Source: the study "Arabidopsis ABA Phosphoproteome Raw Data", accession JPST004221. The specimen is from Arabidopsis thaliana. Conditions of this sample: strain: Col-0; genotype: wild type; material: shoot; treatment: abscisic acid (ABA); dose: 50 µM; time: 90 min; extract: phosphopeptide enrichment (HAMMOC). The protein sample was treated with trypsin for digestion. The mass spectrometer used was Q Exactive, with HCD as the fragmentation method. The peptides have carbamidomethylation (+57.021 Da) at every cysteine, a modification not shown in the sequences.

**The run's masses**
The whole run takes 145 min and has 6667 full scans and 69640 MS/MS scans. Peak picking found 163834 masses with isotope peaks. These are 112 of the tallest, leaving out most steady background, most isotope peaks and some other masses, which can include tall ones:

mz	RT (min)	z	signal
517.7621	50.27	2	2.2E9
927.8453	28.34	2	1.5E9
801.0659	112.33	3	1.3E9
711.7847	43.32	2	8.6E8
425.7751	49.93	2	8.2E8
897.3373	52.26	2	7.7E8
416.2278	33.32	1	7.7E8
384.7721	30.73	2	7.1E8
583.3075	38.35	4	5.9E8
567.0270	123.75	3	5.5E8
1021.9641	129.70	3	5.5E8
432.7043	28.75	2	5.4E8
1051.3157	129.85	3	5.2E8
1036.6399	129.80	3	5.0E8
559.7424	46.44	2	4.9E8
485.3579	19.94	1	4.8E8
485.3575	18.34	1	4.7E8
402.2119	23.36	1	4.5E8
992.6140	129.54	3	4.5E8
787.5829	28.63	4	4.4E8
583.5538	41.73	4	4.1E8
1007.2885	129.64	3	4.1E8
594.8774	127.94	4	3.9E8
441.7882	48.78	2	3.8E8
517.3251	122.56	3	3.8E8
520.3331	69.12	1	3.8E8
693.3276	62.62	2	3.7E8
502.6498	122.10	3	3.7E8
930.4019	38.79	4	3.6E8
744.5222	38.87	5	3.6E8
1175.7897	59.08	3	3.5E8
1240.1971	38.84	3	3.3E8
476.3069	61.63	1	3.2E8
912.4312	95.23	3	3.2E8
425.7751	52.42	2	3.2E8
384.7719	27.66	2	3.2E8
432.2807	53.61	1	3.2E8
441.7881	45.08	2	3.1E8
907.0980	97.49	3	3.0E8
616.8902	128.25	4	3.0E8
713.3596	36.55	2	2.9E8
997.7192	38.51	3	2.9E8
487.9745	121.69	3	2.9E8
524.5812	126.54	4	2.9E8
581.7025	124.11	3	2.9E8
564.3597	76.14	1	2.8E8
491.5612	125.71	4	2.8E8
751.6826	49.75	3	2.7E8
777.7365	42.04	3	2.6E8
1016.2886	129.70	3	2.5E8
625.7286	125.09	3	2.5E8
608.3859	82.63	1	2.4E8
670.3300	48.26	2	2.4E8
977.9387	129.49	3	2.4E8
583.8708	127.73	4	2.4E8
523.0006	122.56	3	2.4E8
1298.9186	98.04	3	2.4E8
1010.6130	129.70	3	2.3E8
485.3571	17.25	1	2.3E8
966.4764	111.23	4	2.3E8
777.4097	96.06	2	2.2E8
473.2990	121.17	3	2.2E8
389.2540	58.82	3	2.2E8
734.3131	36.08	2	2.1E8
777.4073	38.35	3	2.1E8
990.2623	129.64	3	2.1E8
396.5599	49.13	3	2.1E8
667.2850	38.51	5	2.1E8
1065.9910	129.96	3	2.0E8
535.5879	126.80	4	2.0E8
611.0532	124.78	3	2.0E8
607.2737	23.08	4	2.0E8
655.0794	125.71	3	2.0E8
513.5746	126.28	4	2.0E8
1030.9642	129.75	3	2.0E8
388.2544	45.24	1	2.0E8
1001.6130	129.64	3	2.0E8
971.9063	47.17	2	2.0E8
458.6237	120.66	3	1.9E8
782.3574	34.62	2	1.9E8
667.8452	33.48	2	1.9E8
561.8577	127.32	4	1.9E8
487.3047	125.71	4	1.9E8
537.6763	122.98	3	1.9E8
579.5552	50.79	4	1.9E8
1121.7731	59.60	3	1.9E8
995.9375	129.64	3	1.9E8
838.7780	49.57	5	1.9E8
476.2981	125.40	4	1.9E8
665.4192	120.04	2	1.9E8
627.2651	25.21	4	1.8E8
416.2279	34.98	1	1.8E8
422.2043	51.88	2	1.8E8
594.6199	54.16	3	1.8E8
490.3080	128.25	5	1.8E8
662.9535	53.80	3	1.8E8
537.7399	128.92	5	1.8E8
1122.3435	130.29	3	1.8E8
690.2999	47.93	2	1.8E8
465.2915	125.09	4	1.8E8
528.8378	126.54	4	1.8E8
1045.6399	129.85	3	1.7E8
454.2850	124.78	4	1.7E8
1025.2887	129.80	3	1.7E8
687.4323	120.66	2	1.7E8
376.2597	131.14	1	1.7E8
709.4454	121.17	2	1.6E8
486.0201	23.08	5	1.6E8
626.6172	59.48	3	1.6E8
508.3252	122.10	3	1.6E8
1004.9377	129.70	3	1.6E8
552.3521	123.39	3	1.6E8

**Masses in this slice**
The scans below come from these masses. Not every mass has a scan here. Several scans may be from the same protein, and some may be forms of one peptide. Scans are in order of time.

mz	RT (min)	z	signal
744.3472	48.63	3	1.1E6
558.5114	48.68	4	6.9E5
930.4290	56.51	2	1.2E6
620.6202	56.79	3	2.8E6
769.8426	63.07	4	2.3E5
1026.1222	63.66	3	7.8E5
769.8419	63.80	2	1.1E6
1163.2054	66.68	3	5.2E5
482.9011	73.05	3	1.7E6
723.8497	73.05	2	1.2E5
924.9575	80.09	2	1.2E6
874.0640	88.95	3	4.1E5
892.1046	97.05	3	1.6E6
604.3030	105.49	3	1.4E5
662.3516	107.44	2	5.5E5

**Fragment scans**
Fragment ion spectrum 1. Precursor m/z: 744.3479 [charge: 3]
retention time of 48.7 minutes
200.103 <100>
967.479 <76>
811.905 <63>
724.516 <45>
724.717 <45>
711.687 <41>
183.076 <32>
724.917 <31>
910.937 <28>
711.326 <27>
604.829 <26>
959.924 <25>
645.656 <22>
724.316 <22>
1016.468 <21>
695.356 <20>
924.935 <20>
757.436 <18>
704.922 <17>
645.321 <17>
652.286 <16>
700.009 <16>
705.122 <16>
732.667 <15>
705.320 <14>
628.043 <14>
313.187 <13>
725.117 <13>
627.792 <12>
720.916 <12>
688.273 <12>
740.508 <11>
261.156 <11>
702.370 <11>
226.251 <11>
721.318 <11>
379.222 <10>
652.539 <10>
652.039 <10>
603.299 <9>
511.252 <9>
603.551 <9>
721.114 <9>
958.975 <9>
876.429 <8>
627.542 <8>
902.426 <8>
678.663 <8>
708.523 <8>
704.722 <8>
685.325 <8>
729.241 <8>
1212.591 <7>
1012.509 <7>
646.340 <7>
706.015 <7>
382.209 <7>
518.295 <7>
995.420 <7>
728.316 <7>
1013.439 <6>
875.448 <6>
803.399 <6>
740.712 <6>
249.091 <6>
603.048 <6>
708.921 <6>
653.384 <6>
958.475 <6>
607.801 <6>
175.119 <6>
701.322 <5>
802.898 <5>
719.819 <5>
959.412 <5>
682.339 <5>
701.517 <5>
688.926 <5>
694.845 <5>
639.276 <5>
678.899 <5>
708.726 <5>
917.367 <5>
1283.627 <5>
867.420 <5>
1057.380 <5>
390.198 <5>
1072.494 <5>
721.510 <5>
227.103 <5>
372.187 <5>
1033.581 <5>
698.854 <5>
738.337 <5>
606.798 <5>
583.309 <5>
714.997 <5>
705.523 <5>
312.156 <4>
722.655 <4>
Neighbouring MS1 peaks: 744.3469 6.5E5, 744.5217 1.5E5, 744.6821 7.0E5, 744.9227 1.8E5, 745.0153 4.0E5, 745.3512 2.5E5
Proposed peptide: AQIS[+79.9663]EPELAAEHEEVKENK (prob. 99%)
Fragment ions:
261.156 → y2
390.198 → y3
518.295 → y4
875.448 → y7
1012.509 → y8
1212.591 → y10
606.798 → y10++
1283.627 → y11
698.854 → y12++
811.905 → y14++
876.429 → y15++
959.924 → y16++
1016.468 → y17++
200.103 → b2
313.187 → b3
372.187 → y3-H2O
802.898 → y14-H2O++
803.399 → y14-NH3++
867.420 → y15-H2O++
910.937 → y16-H3PO4++
967.479 → y17-H3PO4++
183.076 → b2-NH3
382.209 → b4-H3PO4
511.252 → b5-H3PO4
688.273 → b6-H2O
711.687 → prec-H3PO4+++
738.337 → prec-H2O+++

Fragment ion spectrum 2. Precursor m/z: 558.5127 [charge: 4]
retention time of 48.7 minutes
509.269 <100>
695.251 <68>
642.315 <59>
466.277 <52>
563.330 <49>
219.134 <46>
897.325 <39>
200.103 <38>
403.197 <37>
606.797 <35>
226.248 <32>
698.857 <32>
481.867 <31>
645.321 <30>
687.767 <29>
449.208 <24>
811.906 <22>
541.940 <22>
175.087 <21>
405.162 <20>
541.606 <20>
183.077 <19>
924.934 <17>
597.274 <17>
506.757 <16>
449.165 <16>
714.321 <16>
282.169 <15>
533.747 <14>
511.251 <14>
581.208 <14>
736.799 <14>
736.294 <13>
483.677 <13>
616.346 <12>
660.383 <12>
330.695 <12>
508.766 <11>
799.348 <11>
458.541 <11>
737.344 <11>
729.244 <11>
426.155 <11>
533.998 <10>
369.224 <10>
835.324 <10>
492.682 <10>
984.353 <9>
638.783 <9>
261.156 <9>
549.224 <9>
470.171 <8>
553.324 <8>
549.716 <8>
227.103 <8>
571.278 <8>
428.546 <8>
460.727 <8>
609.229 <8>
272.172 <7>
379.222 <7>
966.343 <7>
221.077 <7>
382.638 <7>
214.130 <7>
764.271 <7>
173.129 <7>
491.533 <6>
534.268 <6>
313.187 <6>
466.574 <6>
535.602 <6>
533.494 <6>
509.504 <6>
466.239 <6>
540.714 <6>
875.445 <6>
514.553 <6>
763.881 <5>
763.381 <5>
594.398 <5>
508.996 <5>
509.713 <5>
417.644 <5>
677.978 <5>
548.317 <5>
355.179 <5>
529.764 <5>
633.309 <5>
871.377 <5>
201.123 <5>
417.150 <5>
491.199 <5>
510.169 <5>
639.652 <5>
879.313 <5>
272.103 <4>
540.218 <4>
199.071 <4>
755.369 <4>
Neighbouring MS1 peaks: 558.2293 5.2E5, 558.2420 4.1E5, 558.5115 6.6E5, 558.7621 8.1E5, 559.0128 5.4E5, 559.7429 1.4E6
The same neutral mass as scan 1, at another charge and at about the same time. Recurring here: that scan's b2, b3, y2, y7, y10++, y12++ and y14++.
Proposed peptide: AQIS[+79.9663]EPELAAEHEEVKENK (prob. 99%)
Fragment ions:
261.156 → y2
875.445 → y7
506.757 → y8++
571.278 → y9++
606.797 → y10++
642.315 → y11++
428.546 → y11+++
698.857 → y12++
466.239 → y12+++
763.381 → y13++
811.906 → y14++
541.606 → y14+++
677.978 → y17+++
200.103 → b2
313.187 → b3
609.229 → b5
835.324 → b7
633.309 → y11-H2O++
183.077 → b2-NH3
511.251 → b5-H3PO4
737.344 → b7-H3PO4
466.574 → y12+++ iso1
541.940 → y14+++ iso1
763.881 → y13++ iso1

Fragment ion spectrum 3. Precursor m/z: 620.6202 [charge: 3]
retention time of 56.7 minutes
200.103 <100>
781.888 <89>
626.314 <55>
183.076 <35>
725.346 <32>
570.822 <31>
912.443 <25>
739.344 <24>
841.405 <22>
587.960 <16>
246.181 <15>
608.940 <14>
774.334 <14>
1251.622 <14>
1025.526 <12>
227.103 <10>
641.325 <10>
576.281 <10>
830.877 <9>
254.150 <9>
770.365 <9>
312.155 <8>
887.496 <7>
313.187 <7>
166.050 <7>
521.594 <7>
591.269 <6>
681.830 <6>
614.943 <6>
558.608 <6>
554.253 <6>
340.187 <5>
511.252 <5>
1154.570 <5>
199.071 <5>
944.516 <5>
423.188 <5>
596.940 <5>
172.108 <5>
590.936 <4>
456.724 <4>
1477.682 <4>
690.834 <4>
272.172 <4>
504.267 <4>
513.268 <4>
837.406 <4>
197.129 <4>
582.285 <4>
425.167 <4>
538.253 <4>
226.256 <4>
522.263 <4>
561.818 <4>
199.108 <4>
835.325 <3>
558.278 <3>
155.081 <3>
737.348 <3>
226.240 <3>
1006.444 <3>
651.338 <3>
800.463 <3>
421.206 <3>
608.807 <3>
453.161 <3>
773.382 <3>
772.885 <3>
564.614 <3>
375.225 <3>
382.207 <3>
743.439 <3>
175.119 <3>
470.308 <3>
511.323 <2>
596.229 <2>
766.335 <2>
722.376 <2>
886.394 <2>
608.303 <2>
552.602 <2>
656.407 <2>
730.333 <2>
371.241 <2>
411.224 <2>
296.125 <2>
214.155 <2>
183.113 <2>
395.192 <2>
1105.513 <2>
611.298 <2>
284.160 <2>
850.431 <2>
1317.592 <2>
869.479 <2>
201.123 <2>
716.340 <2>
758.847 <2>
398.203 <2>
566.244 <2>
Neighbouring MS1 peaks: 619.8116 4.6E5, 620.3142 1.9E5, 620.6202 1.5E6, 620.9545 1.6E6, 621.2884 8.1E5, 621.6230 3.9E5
Relative to scan 2, this peptide measures about 371.18 Da lighter. The peaks in common include that scan's b2, b3 and b7. Moved by the same mass, divided by the ion's charge: scan 2's y7 to 504.267 (y4 here), y10++ to 421.206 (y7++ here), y11++ to 456.724 (y8++ here), y12++ to 513.268 (y9++ here), y14++ to 626.314 (y11++ here).
Proposed peptide: AQIS[+79.9663]EPELAAEHEEVK (prob. 99%)
Fragment ions:
246.181 → y2
375.225 → y3
504.267 → y4
641.325 → y5
770.365 → y6
841.405 → y7
421.206 → y7++
912.443 → y8
456.724 → y8++
1025.526 → y9
513.268 → y9++
1154.570 → y10
1251.622 → y11
626.314 → y11++
690.834 → y12++
774.334 → y13++
830.877 → y14++
554.253 → y14+++
596.940 → y15+++
200.103 → b2
313.187 → b3
835.325 → b7
681.830 → y12-H2O++
725.346 → y13-H3PO4++
781.888 → y14-H3PO4++
886.394 → y15-NH3++
183.076 → b2-NH3
382.207 → b4-H3PO4
511.252 → b5-H3PO4
608.303 → b6-H3PO4
737.348 → b7-H3PO4
850.431 → b8-H3PO4
758.847 → b14-H3PO4++
172.108 → a2
587.960 → prec-H3PO4+++
614.943 → prec-NH3+++
199.108 → EP-CO internal
227.103 → EP internal
340.187 → PEL internal
411.224 → PELA internal

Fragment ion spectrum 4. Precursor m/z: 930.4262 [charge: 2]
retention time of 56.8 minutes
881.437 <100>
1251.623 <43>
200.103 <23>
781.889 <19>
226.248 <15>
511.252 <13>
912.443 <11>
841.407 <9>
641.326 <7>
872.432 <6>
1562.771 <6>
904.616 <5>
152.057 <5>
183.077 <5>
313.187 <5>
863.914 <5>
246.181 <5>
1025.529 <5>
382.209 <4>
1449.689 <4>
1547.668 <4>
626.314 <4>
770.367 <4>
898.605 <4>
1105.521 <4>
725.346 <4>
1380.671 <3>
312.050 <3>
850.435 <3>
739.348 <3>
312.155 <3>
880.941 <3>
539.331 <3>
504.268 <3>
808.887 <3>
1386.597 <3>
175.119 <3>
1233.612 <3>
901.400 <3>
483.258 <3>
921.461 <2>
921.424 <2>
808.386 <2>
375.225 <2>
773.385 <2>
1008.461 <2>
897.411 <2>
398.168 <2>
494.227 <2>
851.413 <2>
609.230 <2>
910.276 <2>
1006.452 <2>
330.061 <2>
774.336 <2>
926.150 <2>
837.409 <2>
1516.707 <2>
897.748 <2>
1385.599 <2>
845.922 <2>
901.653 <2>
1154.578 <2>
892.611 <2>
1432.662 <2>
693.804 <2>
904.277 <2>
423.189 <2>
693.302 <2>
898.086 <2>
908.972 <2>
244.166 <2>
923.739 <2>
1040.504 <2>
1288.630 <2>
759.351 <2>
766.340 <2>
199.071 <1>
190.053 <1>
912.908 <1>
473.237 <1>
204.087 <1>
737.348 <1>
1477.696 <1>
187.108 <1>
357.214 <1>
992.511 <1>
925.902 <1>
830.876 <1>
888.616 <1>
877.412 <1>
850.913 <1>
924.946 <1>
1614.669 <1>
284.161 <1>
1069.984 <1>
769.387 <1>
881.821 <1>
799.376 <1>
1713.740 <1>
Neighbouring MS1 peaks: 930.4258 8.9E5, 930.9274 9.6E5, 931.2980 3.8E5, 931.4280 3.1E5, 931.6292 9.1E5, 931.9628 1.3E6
Same neutral mass as scan 3, in a different charge state and at about the same time. Recurring here: scan 3's y7, y8, y9, y10, y11, y11++, y13++ and y14++.
Proposed peptide: AQIS[+79.9663]EPELAAEHEEVK (prob. 99%)
Fragment ions:
246.181 → y2
375.225 → y3
504.268 → y4
641.326 → y5
770.367 → y6
841.407 → y7
912.443 → y8
1025.529 → y9
1154.578 → y10
1251.623 → y11
626.314 → y11++
1380.671 → y12
1547.668 → y13
774.336 → y13++
830.876 → y14++
200.103 → b2
313.187 → b3
609.230 → b5
1614.669 → b14
1713.740 → b15
357.214 → y3-H2O
1233.612 → y11-H2O
1449.689 → y13-H3PO4
725.346 → y13-H3PO4++
1562.771 → y14-H3PO4
781.889 → y14-H3PO4++
845.922 → y15-H3PO4++
183.077 → b2-NH3
382.209 → b4-H3PO4
511.252 → b5-H3PO4
737.348 → b7-H3PO4
850.435 → b8-H3PO4
921.461 → b9-H3PO4
992.511 → b10-H3PO4
1516.707 → b14-H3PO4
808.386 → b15-H3PO4++
881.437 → prec-H3PO4++
921.424 → prec-H2O++
808.887 → b15-H3PO4++ iso1

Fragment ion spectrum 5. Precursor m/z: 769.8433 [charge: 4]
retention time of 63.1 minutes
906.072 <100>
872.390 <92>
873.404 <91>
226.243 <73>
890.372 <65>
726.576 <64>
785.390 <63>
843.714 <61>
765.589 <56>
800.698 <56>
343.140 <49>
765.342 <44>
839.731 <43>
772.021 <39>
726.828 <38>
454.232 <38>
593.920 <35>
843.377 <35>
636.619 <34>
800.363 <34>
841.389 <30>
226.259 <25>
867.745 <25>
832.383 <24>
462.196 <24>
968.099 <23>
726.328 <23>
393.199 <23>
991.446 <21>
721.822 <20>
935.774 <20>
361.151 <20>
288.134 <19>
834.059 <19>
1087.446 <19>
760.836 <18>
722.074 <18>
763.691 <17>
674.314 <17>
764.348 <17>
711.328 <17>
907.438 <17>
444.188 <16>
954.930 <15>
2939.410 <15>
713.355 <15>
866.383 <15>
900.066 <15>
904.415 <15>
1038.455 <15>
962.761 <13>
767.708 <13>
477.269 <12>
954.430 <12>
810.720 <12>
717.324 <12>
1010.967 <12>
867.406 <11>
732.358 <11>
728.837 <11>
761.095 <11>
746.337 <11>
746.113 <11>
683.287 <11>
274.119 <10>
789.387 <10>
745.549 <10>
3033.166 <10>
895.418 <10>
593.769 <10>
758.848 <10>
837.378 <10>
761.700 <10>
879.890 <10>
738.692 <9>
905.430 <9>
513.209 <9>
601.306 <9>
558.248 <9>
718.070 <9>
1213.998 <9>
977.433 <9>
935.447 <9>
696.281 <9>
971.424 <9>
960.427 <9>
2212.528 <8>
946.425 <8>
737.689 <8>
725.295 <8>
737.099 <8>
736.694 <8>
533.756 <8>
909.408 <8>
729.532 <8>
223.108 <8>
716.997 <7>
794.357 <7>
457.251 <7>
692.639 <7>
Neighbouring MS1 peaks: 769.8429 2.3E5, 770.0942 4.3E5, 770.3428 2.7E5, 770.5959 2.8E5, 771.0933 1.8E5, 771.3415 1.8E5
Proposed peptide: SSWTSESYQLKPQSS[+79.9663]FSGSHPSGSPNAR (prob. 45%) / SSWTSESYQLKPQSSFS[+79.9663]GSHPSGSPNAR (prob. 30%) / SSWTSESYQLKPQS[+79.9663]SFSGSHPSGSPNAR (prob. 20%)
The doubt is over which residue is modified.
Fragment ions, taking the likeliest candidate:
457.251 → y4
601.306 → y6
785.390 → y8
393.199 → y8++
533.756 → y11++
890.372 → y17++
593.920 → y17+++
954.430 → y18++
636.619 → y18+++
1010.967 → y19++
674.314 → y19+++
716.997 → y20+++
800.363 → y22+++
843.377 → y23+++
872.390 → y24+++
906.072 → y25+++
726.328 → y26++++
361.151 → b3
462.196 → b4
905.430 → y9-NH3
725.295 → y14-H2O++
728.837 → y15-H3PO4++
841.389 → y17-H3PO4++
343.140 → b3-H2O
444.188 → b4-H2O
765.342 → prec-H2O++++
765.589 → prec-NH3++++
726.576 → y26++++ iso1
726.828 → y26++++ iso2
800.698 → y22+++ iso1
843.714 → y23+++ iso1
954.930 → y18++ iso1

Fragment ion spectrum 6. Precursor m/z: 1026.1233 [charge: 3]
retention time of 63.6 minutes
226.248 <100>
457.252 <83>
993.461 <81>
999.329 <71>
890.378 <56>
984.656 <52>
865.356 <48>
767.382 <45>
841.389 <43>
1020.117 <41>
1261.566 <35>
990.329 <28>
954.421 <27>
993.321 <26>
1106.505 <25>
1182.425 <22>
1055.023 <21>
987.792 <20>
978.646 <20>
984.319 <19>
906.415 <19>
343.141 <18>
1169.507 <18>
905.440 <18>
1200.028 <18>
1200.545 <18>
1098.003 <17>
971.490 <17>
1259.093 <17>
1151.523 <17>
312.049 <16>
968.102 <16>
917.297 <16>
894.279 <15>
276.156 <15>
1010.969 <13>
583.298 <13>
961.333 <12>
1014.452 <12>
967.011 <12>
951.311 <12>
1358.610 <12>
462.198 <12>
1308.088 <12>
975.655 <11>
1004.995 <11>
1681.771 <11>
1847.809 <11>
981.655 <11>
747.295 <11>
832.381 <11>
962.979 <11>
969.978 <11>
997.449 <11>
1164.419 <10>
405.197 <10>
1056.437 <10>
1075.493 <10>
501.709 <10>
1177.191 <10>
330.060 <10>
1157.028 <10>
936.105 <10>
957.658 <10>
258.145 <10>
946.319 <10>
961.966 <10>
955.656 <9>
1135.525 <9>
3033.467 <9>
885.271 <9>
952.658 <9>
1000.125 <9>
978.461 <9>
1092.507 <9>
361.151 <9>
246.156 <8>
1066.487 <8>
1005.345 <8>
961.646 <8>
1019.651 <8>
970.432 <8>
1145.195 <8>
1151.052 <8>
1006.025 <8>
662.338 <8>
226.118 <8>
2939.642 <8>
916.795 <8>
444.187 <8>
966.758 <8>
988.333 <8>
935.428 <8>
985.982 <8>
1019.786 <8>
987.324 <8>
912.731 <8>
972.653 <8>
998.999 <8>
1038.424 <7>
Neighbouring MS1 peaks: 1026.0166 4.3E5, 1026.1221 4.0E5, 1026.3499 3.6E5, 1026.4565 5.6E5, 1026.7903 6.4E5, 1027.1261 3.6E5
Proposed peptide: SSWTSESYQLKPQSSFSGSHPSGS[+79.9663]PNAR (prob. 90%)
Fragment ions:
246.156 → y2
457.252 → y4
865.356 → y8
501.709 → y9++
890.378 → y17++
954.421 → y18++
1010.969 → y19++
1200.028 → y22++
1308.088 → y24++
1358.610 → y25++
968.102 → y26+++
361.151 → b3
462.198 → b4
1056.437 → b9
1169.507 → b10
1106.505 → b20++
583.298 → y6-H3PO4
767.382 → y8-H3PO4
1135.525 → y12-H3PO4
1681.771 → y17-H3PO4
841.389 → y17-H3PO4++
905.440 → y18-H3PO4++
961.966 → y19-H3PO4++
1066.487 → y20-NH3++
1151.052 → y22-H3PO4++
1259.093 → y24-H3PO4++
343.141 → b3-H2O
444.187 → b4-H2O
747.295 → b7-H2O
1038.424 → b9-H2O
1098.003 → b20-NH3++
1261.566 → b24-H3PO4++
993.461 → prec-H3PO4+++
1020.117 → prec-H2O+++
226.118 → PQ internal

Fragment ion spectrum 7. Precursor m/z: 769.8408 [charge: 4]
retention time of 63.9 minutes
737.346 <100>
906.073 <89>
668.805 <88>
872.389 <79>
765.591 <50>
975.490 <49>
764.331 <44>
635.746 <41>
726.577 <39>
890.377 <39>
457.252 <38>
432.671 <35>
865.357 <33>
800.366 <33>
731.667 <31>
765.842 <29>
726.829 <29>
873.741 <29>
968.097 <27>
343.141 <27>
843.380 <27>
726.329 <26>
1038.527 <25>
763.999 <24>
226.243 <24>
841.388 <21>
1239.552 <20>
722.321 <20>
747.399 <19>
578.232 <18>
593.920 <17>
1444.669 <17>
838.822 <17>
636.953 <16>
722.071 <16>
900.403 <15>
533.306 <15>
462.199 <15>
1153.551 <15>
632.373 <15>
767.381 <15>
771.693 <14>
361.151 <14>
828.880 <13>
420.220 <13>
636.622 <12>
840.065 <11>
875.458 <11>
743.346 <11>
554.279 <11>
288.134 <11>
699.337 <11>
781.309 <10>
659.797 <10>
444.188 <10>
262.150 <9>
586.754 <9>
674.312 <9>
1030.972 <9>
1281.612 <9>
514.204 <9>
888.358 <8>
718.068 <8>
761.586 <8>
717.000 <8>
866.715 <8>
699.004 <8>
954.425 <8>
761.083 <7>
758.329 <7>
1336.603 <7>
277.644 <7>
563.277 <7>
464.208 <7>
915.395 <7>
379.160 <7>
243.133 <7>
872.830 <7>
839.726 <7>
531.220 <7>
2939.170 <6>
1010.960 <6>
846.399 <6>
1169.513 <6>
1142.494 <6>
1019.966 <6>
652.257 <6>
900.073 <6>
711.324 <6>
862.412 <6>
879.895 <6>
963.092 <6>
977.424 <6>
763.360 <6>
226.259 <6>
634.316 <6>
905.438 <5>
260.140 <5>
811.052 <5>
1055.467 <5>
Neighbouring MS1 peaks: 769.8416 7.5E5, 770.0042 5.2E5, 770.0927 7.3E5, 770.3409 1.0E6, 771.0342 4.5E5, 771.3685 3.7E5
The same neutral mass as scan 6, in a different charge state and at about the same time. Recurring here: that scan's b3, b4, b10, y4, y8, y17++, y18++ and y19++.
Proposed peptide: SSWTSESYQLKPQSSFSGSHPSGS[+79.9663]PNAR (prob. 70%) / SSWTSESYQLKPQSSFSGSHPS[+79.9663]GSPNAR (prob. 15%) / none of these (prob. 15%)
The doubt is over which residue is modified.
Fragment ions, taking the likeliest candidate:
457.252 → y4
865.357 → y8
890.377 → y17++
593.920 → y17+++
954.425 → y18++
636.622 → y18+++
1010.960 → y19++
674.312 → y19+++
717.000 → y20+++
800.366 → y22+++
843.380 → y23+++
872.389 → y24+++
906.073 → y25+++
726.329 → y26++++
361.151 → b3
462.199 → b4
1169.513 → b10
767.381 → y8-H3PO4
841.388 → y17-H3PO4++
905.438 → y18-H3PO4++
343.141 → b3-H2O
444.188 → b4-H2O
531.220 → b5-H2O
765.591 → prec-NH3++++
379.160 → SYQ internal
533.306 → YQLK internal
636.953 → y18+++ iso1
726.577 → y26++++ iso1
726.829 → y26++++ iso2
765.842 → prec-NH3++++ iso1

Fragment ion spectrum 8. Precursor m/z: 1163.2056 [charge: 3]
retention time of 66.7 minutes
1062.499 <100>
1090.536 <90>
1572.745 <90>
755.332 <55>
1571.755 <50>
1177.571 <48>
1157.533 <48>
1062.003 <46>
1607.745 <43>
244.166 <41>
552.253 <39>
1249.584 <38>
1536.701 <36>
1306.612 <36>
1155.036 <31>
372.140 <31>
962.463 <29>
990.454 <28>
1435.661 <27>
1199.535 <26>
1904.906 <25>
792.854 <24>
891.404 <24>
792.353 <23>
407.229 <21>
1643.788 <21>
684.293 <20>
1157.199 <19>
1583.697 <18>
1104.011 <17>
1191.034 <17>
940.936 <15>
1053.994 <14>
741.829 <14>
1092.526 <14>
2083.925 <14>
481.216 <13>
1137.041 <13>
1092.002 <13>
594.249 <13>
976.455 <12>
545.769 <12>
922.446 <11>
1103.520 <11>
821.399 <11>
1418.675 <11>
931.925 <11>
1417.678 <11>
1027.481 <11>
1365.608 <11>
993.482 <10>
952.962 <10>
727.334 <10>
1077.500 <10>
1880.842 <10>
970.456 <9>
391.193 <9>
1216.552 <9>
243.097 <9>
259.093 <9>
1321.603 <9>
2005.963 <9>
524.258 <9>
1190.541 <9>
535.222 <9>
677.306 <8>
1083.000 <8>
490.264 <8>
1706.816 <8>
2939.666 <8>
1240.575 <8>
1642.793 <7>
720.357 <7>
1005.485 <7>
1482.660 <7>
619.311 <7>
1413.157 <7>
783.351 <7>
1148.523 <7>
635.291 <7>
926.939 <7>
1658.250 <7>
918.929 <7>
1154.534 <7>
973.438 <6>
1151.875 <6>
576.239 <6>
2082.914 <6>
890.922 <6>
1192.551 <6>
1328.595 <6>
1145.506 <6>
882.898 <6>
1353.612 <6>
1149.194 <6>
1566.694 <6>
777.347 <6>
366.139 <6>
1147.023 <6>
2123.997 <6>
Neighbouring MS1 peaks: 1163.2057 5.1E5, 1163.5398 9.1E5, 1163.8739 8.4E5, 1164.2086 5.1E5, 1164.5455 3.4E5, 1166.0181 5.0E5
Proposed peptide: [+42.0106]-AEEYKNNVPEHETPTVATEESPATTTEVTDR (prob. 99%)
Fragment ions:
391.193 → y3
490.264 → y4
619.311 → y5
720.357 → y6
821.399 → y7
922.446 → y8
993.482 → y9
1090.536 → y10
545.769 → y10++
1177.571 → y11
1306.612 → y12
1435.661 → y13
1536.701 → y14
1607.745 → y15
1706.816 → y16
1904.906 → y18
952.962 → y18++
2005.963 → y19
1249.584 → y23++
1413.157 → y26++
243.097 → b2
372.140 → b3
777.347 → b6
990.454 → b8
1216.552 → b10
1353.612 → b11
677.306 → b11++
1482.660 → b12
741.829 → b12++
1583.697 → b13
792.353 → b13++
891.404 → b15++
940.936 → b16++
976.455 → b17++
1199.535 → b21++
1192.551 → y22-NH3++
1240.575 → y23-H2O++
973.438 → b8-NH3
783.351 → b13-H2O++
882.898 → b15-NH3++
931.925 → b16-H2O++
1083.000 → b19-NH3++
1147.023 → b20-H2O++
1190.541 → b21-H2O++
1191.034 → b21-NH3++
962.463 → a8
1157.199 → prec-H2O+++
1157.533 → prec-NH3+++
259.093 → EE internal
594.249 → PEHET internal
792.854 → b13++ iso1

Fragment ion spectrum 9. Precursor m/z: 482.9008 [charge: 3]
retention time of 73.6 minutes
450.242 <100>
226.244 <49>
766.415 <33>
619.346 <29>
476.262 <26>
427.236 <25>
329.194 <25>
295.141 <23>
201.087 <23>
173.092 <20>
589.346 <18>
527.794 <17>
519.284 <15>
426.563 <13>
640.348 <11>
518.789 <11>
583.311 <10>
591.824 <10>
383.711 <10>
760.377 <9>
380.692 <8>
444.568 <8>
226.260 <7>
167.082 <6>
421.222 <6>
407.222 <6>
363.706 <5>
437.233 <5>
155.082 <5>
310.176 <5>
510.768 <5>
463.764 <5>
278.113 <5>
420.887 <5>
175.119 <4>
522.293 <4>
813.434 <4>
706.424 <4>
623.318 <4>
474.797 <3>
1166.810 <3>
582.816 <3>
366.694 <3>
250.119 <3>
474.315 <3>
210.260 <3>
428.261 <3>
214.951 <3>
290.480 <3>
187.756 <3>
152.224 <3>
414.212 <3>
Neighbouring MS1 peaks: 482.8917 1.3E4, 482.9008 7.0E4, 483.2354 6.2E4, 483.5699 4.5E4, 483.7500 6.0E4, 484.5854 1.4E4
Proposed peptide: S[+79.9663]PQQLSHLFPGR (prob. 99%)
Fragment ions:
175.119 → y1
329.194 → y3
476.262 → y4
589.346 → y5
363.706 → y6++
813.434 → y7
407.222 → y7++
463.764 → y8++
527.794 → y9++
591.824 → y10++
640.348 → y11++
427.236 → y11+++
518.789 → y9-H2O++
519.284 → y9-NH3++
582.816 → y10-H2O++
583.311 → y10-NH3++
167.082 → b2-H3PO4
295.141 → b3-H3PO4
623.318 → b6-H3PO4
760.377 → b7-H3PO4
380.692 → b7-H3PO4++
437.233 → b8-H3PO4++
510.768 → b9-H3PO4++
450.242 → prec-H3PO4+++
155.082 → PG internal

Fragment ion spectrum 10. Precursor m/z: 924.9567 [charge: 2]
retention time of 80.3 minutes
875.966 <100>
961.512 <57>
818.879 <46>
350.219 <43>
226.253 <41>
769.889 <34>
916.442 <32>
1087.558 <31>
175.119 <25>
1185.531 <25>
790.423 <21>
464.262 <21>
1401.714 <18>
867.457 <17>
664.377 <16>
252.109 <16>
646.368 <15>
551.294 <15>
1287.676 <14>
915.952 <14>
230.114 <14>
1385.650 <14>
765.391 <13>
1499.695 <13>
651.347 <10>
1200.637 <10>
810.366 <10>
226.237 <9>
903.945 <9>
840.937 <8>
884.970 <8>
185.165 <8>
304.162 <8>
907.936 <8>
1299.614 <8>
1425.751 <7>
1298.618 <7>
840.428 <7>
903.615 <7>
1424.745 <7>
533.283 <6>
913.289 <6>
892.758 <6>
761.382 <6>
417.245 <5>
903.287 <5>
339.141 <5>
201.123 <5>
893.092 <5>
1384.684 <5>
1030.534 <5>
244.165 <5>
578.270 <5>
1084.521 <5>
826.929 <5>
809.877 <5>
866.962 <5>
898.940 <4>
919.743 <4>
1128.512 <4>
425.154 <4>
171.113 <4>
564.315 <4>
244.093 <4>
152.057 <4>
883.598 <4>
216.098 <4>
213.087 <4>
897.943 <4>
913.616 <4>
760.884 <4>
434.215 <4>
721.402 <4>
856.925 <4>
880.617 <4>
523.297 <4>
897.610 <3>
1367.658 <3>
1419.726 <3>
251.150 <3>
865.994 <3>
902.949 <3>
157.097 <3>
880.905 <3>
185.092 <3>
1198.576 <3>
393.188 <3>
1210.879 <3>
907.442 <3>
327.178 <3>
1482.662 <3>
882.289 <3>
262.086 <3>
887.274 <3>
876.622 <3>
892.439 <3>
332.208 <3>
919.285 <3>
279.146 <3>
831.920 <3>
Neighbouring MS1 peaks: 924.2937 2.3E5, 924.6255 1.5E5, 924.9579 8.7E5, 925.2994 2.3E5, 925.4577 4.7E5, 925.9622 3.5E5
Proposed peptide: VIHNSIGS[+79.9663]PVNSFIER (prob. 99%)
Fragment ions:
175.119 → y1
304.162 → y2
417.245 → y3
564.315 → y4
651.347 → y5
765.391 → y6
961.512 → y8
1128.512 → y9
1185.531 → y10
1298.618 → y11
1385.650 → y12
1499.695 → y13
818.879 → y14++
350.219 → b3
464.262 → b4
551.294 → b5
664.377 → b6
721.402 → b7
1084.521 → b10
1030.534 → y9-H3PO4
1087.558 → y10-H3PO4
1200.637 → y11-H3PO4
1287.676 → y12-H3PO4
1401.714 → y13-H3PO4
1482.662 → y13-NH3
769.889 → y14-H3PO4++
809.877 → y14-H2O++
810.366 → y14-NH3++
332.208 → b3-H2O
533.283 → b5-H2O
646.368 → b6-H2O
790.423 → b8-H3PO4
185.165 → a2
523.297 → a5
875.966 → prec-H3PO4++
915.952 → prec-H2O++
916.442 → prec-NH3++
171.113 → IG internal
201.123 → SI internal
251.150 → IH internal
252.109 → HN internal
339.141 → HNS internal
1299.614 → y11 iso1

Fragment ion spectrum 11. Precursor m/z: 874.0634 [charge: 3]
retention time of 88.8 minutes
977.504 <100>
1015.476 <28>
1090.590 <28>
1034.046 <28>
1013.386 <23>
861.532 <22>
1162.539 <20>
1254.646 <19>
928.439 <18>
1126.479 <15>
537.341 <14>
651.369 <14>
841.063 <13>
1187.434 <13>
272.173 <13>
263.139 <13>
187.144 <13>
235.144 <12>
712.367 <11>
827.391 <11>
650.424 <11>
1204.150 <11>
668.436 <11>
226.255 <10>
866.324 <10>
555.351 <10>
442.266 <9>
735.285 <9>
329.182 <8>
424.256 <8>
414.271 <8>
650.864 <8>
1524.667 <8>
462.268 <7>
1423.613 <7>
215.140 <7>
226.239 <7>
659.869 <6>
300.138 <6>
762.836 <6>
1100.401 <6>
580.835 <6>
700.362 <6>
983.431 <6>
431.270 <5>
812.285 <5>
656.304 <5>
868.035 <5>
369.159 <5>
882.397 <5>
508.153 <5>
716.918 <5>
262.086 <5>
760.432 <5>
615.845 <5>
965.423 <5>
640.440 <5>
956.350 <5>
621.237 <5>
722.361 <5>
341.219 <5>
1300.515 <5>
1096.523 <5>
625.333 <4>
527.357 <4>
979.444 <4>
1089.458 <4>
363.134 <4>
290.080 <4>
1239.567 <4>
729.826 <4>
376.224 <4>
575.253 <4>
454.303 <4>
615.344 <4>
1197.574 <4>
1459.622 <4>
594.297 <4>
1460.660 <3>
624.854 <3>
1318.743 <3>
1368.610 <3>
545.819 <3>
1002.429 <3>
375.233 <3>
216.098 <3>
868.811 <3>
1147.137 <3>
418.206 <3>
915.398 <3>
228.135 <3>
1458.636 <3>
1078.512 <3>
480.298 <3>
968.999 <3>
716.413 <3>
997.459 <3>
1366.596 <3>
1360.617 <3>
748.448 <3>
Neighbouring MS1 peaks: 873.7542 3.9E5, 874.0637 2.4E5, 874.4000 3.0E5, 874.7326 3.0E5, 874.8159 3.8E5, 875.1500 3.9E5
Proposed peptide: YVIAM[+15.9949]GACTITGGM[+15.9949]FSTDSYSTVR (prob. 99%)
Fragment ions:
375.233 → y3
462.268 → y4
625.333 → y5
712.367 → y6
827.391 → y7
928.439 → y8
1015.476 → y9
1162.539 → y10
1366.596 → y12
1423.613 → y13
1524.667 → y14
762.836 → y14++
263.139 → b2
376.224 → b3
594.297 → b5
722.361 → b7
882.397 → b8
983.431 → b9
1096.523 → b10
1197.574 → b11
1458.636 → b14
997.459 → y9-H2O
1460.660 → y14-CH4SO
965.423 → b9-H2O
1078.512 → b10-H2O
235.144 → a2
216.098 → TGG internal
262.086 → GGM[+15.9949] internal
363.134 → TGGM[+15.9949] internal
Probably mixed in: TLGGILLPSTAQSKPQGGEVVAVGEGR, charge 3, m/z 874.48; its peaks: b2 215.140, b4 329.182, y4 418.206, b5 442.266, b6 555.351, b7 668.436, y13 1254.646

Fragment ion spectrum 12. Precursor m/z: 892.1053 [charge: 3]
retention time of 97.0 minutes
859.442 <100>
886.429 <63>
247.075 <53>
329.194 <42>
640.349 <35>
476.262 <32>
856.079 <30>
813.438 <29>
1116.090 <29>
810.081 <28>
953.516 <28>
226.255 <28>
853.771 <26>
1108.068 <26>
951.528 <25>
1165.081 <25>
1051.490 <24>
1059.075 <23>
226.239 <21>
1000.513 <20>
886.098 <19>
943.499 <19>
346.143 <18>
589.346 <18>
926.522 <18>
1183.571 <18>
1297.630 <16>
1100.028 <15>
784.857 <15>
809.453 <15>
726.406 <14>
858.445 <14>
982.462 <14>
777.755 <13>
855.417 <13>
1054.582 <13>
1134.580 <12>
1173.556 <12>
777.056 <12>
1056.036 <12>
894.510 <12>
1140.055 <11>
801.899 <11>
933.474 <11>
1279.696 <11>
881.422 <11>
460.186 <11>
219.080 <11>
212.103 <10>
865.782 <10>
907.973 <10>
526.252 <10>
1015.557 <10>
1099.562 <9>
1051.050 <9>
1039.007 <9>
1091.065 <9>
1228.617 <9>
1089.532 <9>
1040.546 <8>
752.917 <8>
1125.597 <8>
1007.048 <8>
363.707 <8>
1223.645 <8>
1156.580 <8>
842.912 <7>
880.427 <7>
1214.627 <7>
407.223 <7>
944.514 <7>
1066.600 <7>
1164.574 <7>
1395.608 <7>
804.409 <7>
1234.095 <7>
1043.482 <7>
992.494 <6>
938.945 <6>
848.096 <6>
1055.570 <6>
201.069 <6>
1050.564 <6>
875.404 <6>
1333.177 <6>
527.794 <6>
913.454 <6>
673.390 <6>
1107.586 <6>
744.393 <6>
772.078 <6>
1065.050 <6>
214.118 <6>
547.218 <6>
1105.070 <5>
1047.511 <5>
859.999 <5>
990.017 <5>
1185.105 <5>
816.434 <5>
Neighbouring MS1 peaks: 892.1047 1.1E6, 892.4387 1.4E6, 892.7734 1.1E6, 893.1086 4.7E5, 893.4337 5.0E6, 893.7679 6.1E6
Against scan 9, this peptide measures about 1227.61 Da heavier. Recurring here: scan 9's y3, y4, y5, y6++, y7, y7++, y9++ and y11++.
Proposed peptide: MDVNSQNAVLRS[+79.9663]PQQLSHLFPGR (prob. 99%)
Fragment ions:
329.194 → y3
476.262 → y4
589.346 → y5
726.406 → y6
363.707 → y6++
813.438 → y7
407.223 → y7++
926.522 → y8
1054.582 → y9
527.794 → y9++
1279.696 → y11
640.349 → y11++
801.899 → y13++
858.445 → y14++
907.973 → y15++
943.499 → y16++
1000.513 → y17++
1108.068 → y19++
1165.081 → y20++
777.056 → y20+++
1214.627 → y21++
810.081 → y21+++
247.075 → b2
346.143 → b3
460.186 → b4
547.218 → b5
1228.617 → b11
1395.608 → b12
1043.482 → b18++
1100.028 → b19++
1173.556 → b20++
752.917 → y13-H3PO4++
809.453 → y14-H3PO4++
894.510 → y16-H3PO4++
951.528 → y17-H3PO4++
1015.557 → y18-H3PO4++
1056.036 → y18-NH3++
1059.075 → y19-H3PO4++
1116.090 → y20-H3PO4++
1156.580 → y20-NH3++
1297.630 → b12-H3PO4
219.080 → a2
859.442 → prec-H3PO4+++
886.098 → prec-H2O+++
886.429 → prec-NH3+++
214.118 → VN internal

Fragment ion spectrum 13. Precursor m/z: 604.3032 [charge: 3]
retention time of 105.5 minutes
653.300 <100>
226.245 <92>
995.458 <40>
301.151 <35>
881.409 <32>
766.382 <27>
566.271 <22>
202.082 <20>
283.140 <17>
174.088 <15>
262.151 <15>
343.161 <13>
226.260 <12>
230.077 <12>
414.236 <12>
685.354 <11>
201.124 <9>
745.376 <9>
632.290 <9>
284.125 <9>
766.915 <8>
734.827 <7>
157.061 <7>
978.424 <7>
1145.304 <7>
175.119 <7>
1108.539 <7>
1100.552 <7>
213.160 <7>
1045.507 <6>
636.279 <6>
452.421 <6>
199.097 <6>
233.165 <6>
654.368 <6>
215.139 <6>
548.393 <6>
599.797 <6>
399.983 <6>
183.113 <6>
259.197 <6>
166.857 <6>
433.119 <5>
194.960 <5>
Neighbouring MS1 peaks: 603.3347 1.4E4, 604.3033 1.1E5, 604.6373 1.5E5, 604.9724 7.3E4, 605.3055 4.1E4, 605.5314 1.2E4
Proposed peptide: NSVISTTLNDLSNW[+3.9949]SR (prob. 90%)
Fragment ions:
175.119 → y1
262.151 → y2
566.271 → y4
653.300 → y5
766.382 → y6
881.409 → y7
995.458 → y8
1108.539 → y9
202.082 → b2
301.151 → b3
414.236 → b4
1045.507 → b10
636.279 → y5-NH3
978.424 → y8-NH3
283.140 → b3-H2O
284.125 → b3-NH3
685.354 → b7-H2O
174.088 → a2
183.113 → IS-H2O internal
201.124 → IS internal
213.160 → VI internal
215.139 → TL internal
230.077 → ND internal
343.161 → LND internal

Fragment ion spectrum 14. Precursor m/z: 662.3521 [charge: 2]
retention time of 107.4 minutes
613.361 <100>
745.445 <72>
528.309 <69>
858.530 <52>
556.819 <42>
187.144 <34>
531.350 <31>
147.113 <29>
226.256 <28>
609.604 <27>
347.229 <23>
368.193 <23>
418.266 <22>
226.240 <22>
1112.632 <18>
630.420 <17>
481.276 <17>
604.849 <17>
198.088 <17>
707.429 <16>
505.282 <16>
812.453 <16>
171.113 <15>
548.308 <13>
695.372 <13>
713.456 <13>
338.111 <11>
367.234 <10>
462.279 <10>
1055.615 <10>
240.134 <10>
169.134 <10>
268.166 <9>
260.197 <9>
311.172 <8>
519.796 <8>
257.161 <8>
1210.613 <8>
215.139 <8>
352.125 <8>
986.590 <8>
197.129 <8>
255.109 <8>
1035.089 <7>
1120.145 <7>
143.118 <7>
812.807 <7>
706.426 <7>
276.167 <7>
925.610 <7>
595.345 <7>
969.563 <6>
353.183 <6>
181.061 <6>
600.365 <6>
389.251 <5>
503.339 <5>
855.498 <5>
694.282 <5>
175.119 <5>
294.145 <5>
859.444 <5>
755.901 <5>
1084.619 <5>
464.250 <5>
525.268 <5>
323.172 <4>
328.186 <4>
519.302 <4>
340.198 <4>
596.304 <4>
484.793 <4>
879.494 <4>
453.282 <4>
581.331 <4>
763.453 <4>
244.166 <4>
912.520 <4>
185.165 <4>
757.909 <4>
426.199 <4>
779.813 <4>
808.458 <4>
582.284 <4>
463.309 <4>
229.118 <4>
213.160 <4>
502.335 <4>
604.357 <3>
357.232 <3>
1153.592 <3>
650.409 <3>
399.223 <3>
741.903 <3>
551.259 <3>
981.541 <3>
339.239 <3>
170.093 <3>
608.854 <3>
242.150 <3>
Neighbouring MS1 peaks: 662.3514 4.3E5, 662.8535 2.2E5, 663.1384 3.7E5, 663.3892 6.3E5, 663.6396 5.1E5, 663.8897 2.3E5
Proposed peptide: LGS[+79.9663]QLDVLASIK (prob. 99%)
Fragment ions:
147.113 → y1
260.197 → y2
347.229 → y3
418.266 → y4
531.350 → y5
630.420 → y6
745.445 → y7
858.530 → y8
986.590 → y9
1153.592 → y10
1210.613 → y11
171.113 → b2
338.111 → b3
694.282 → b6
969.563 → y9-NH3
484.793 → y9-H2O++
1055.615 → y10-H3PO4
528.309 → y10-H3PO4++
1112.632 → y11-H3PO4
556.819 → y11-H3PO4++
240.134 → b3-H3PO4
368.193 → b4-H3PO4
481.276 → b5-H3PO4
596.304 → b6-H3PO4
695.372 → b7-H3PO4
808.458 → b8-H3PO4
879.494 → b9-H3PO4
143.118 → a2
613.361 → prec-H3PO4++
185.165 → VL-CO internal
213.160 → VL internal
229.118 → LD internal
242.150 → QL internal
328.186 → LDV internal
399.223 → DVLA internal

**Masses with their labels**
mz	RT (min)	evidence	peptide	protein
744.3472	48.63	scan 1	AQIS[+79.9663]EPELAAEHEEVKENK	COR47
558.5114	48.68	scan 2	AQIS[+79.9663]EPELAAEHEEVKENK	COR47
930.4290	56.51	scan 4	AQIS[+79.9663]EPELAAEHEEVK	COR47
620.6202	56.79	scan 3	AQIS[+79.9663]EPELAAEHEEVK	COR47
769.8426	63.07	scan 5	SSWTSESYQLKPQSS[+79.9663]FSGSHPSGSPNAR (site uncertain)	ML1
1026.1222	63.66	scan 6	SSWTSESYQLKPQSSFSGSHPSGS[+79.9663]PNAR	ML1
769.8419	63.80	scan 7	SSWTSESYQLKPQSSFSGSHPSGS[+79.9663]PNAR (site uncertain)	ML1
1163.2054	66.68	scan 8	[+42.0106]-AEEYKNNVPEHETPTVATEESPATTTEVTDR	COR47
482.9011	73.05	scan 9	S[+79.9663]PQQLSHLFPGR	ML1
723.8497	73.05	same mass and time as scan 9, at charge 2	S[+79.9663]PQQLSHLFPGR	ML1
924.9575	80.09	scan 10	VIHNSIGS[+79.9663]PVNSFIER	ML1
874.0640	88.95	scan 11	YVIAM[+15.9949]GACTITGGM[+15.9949]FSTDSYSTVR	ndhK
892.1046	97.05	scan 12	MDVNSQNAVLRS[+79.9663]PQQLSHLFPGR	ML1
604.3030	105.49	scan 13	NSVISTTLNDLSNW[+3.9949]SR	ndhK
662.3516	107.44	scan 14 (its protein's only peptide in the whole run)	LGS[+79.9663]QLDVLASIK	RPL13AB (rests on one peptide)

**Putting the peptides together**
- Scans 1, 2, 3, 4 and 8: 3 peptides of Dehydrin COR47 (COR47, P31168). These scans cover residues 2-32 and 61-79 of its 265 residues.
- Scans 5, 6, 7, 9, 10 and 12: 4 peptides of Protein MEI2-like 1 (ML1, Q8W4I9). These scans cover residues 53-80, 426-441 and 670-692 of its 915 residues.
- Scans 11 and 13: 2 peptides of NAD(P)H-quinone oxidoreductase subunit K, chloroplastic (ndhK, P56756). These scans cover residues 15-30 and 101-124 of its 225 residues.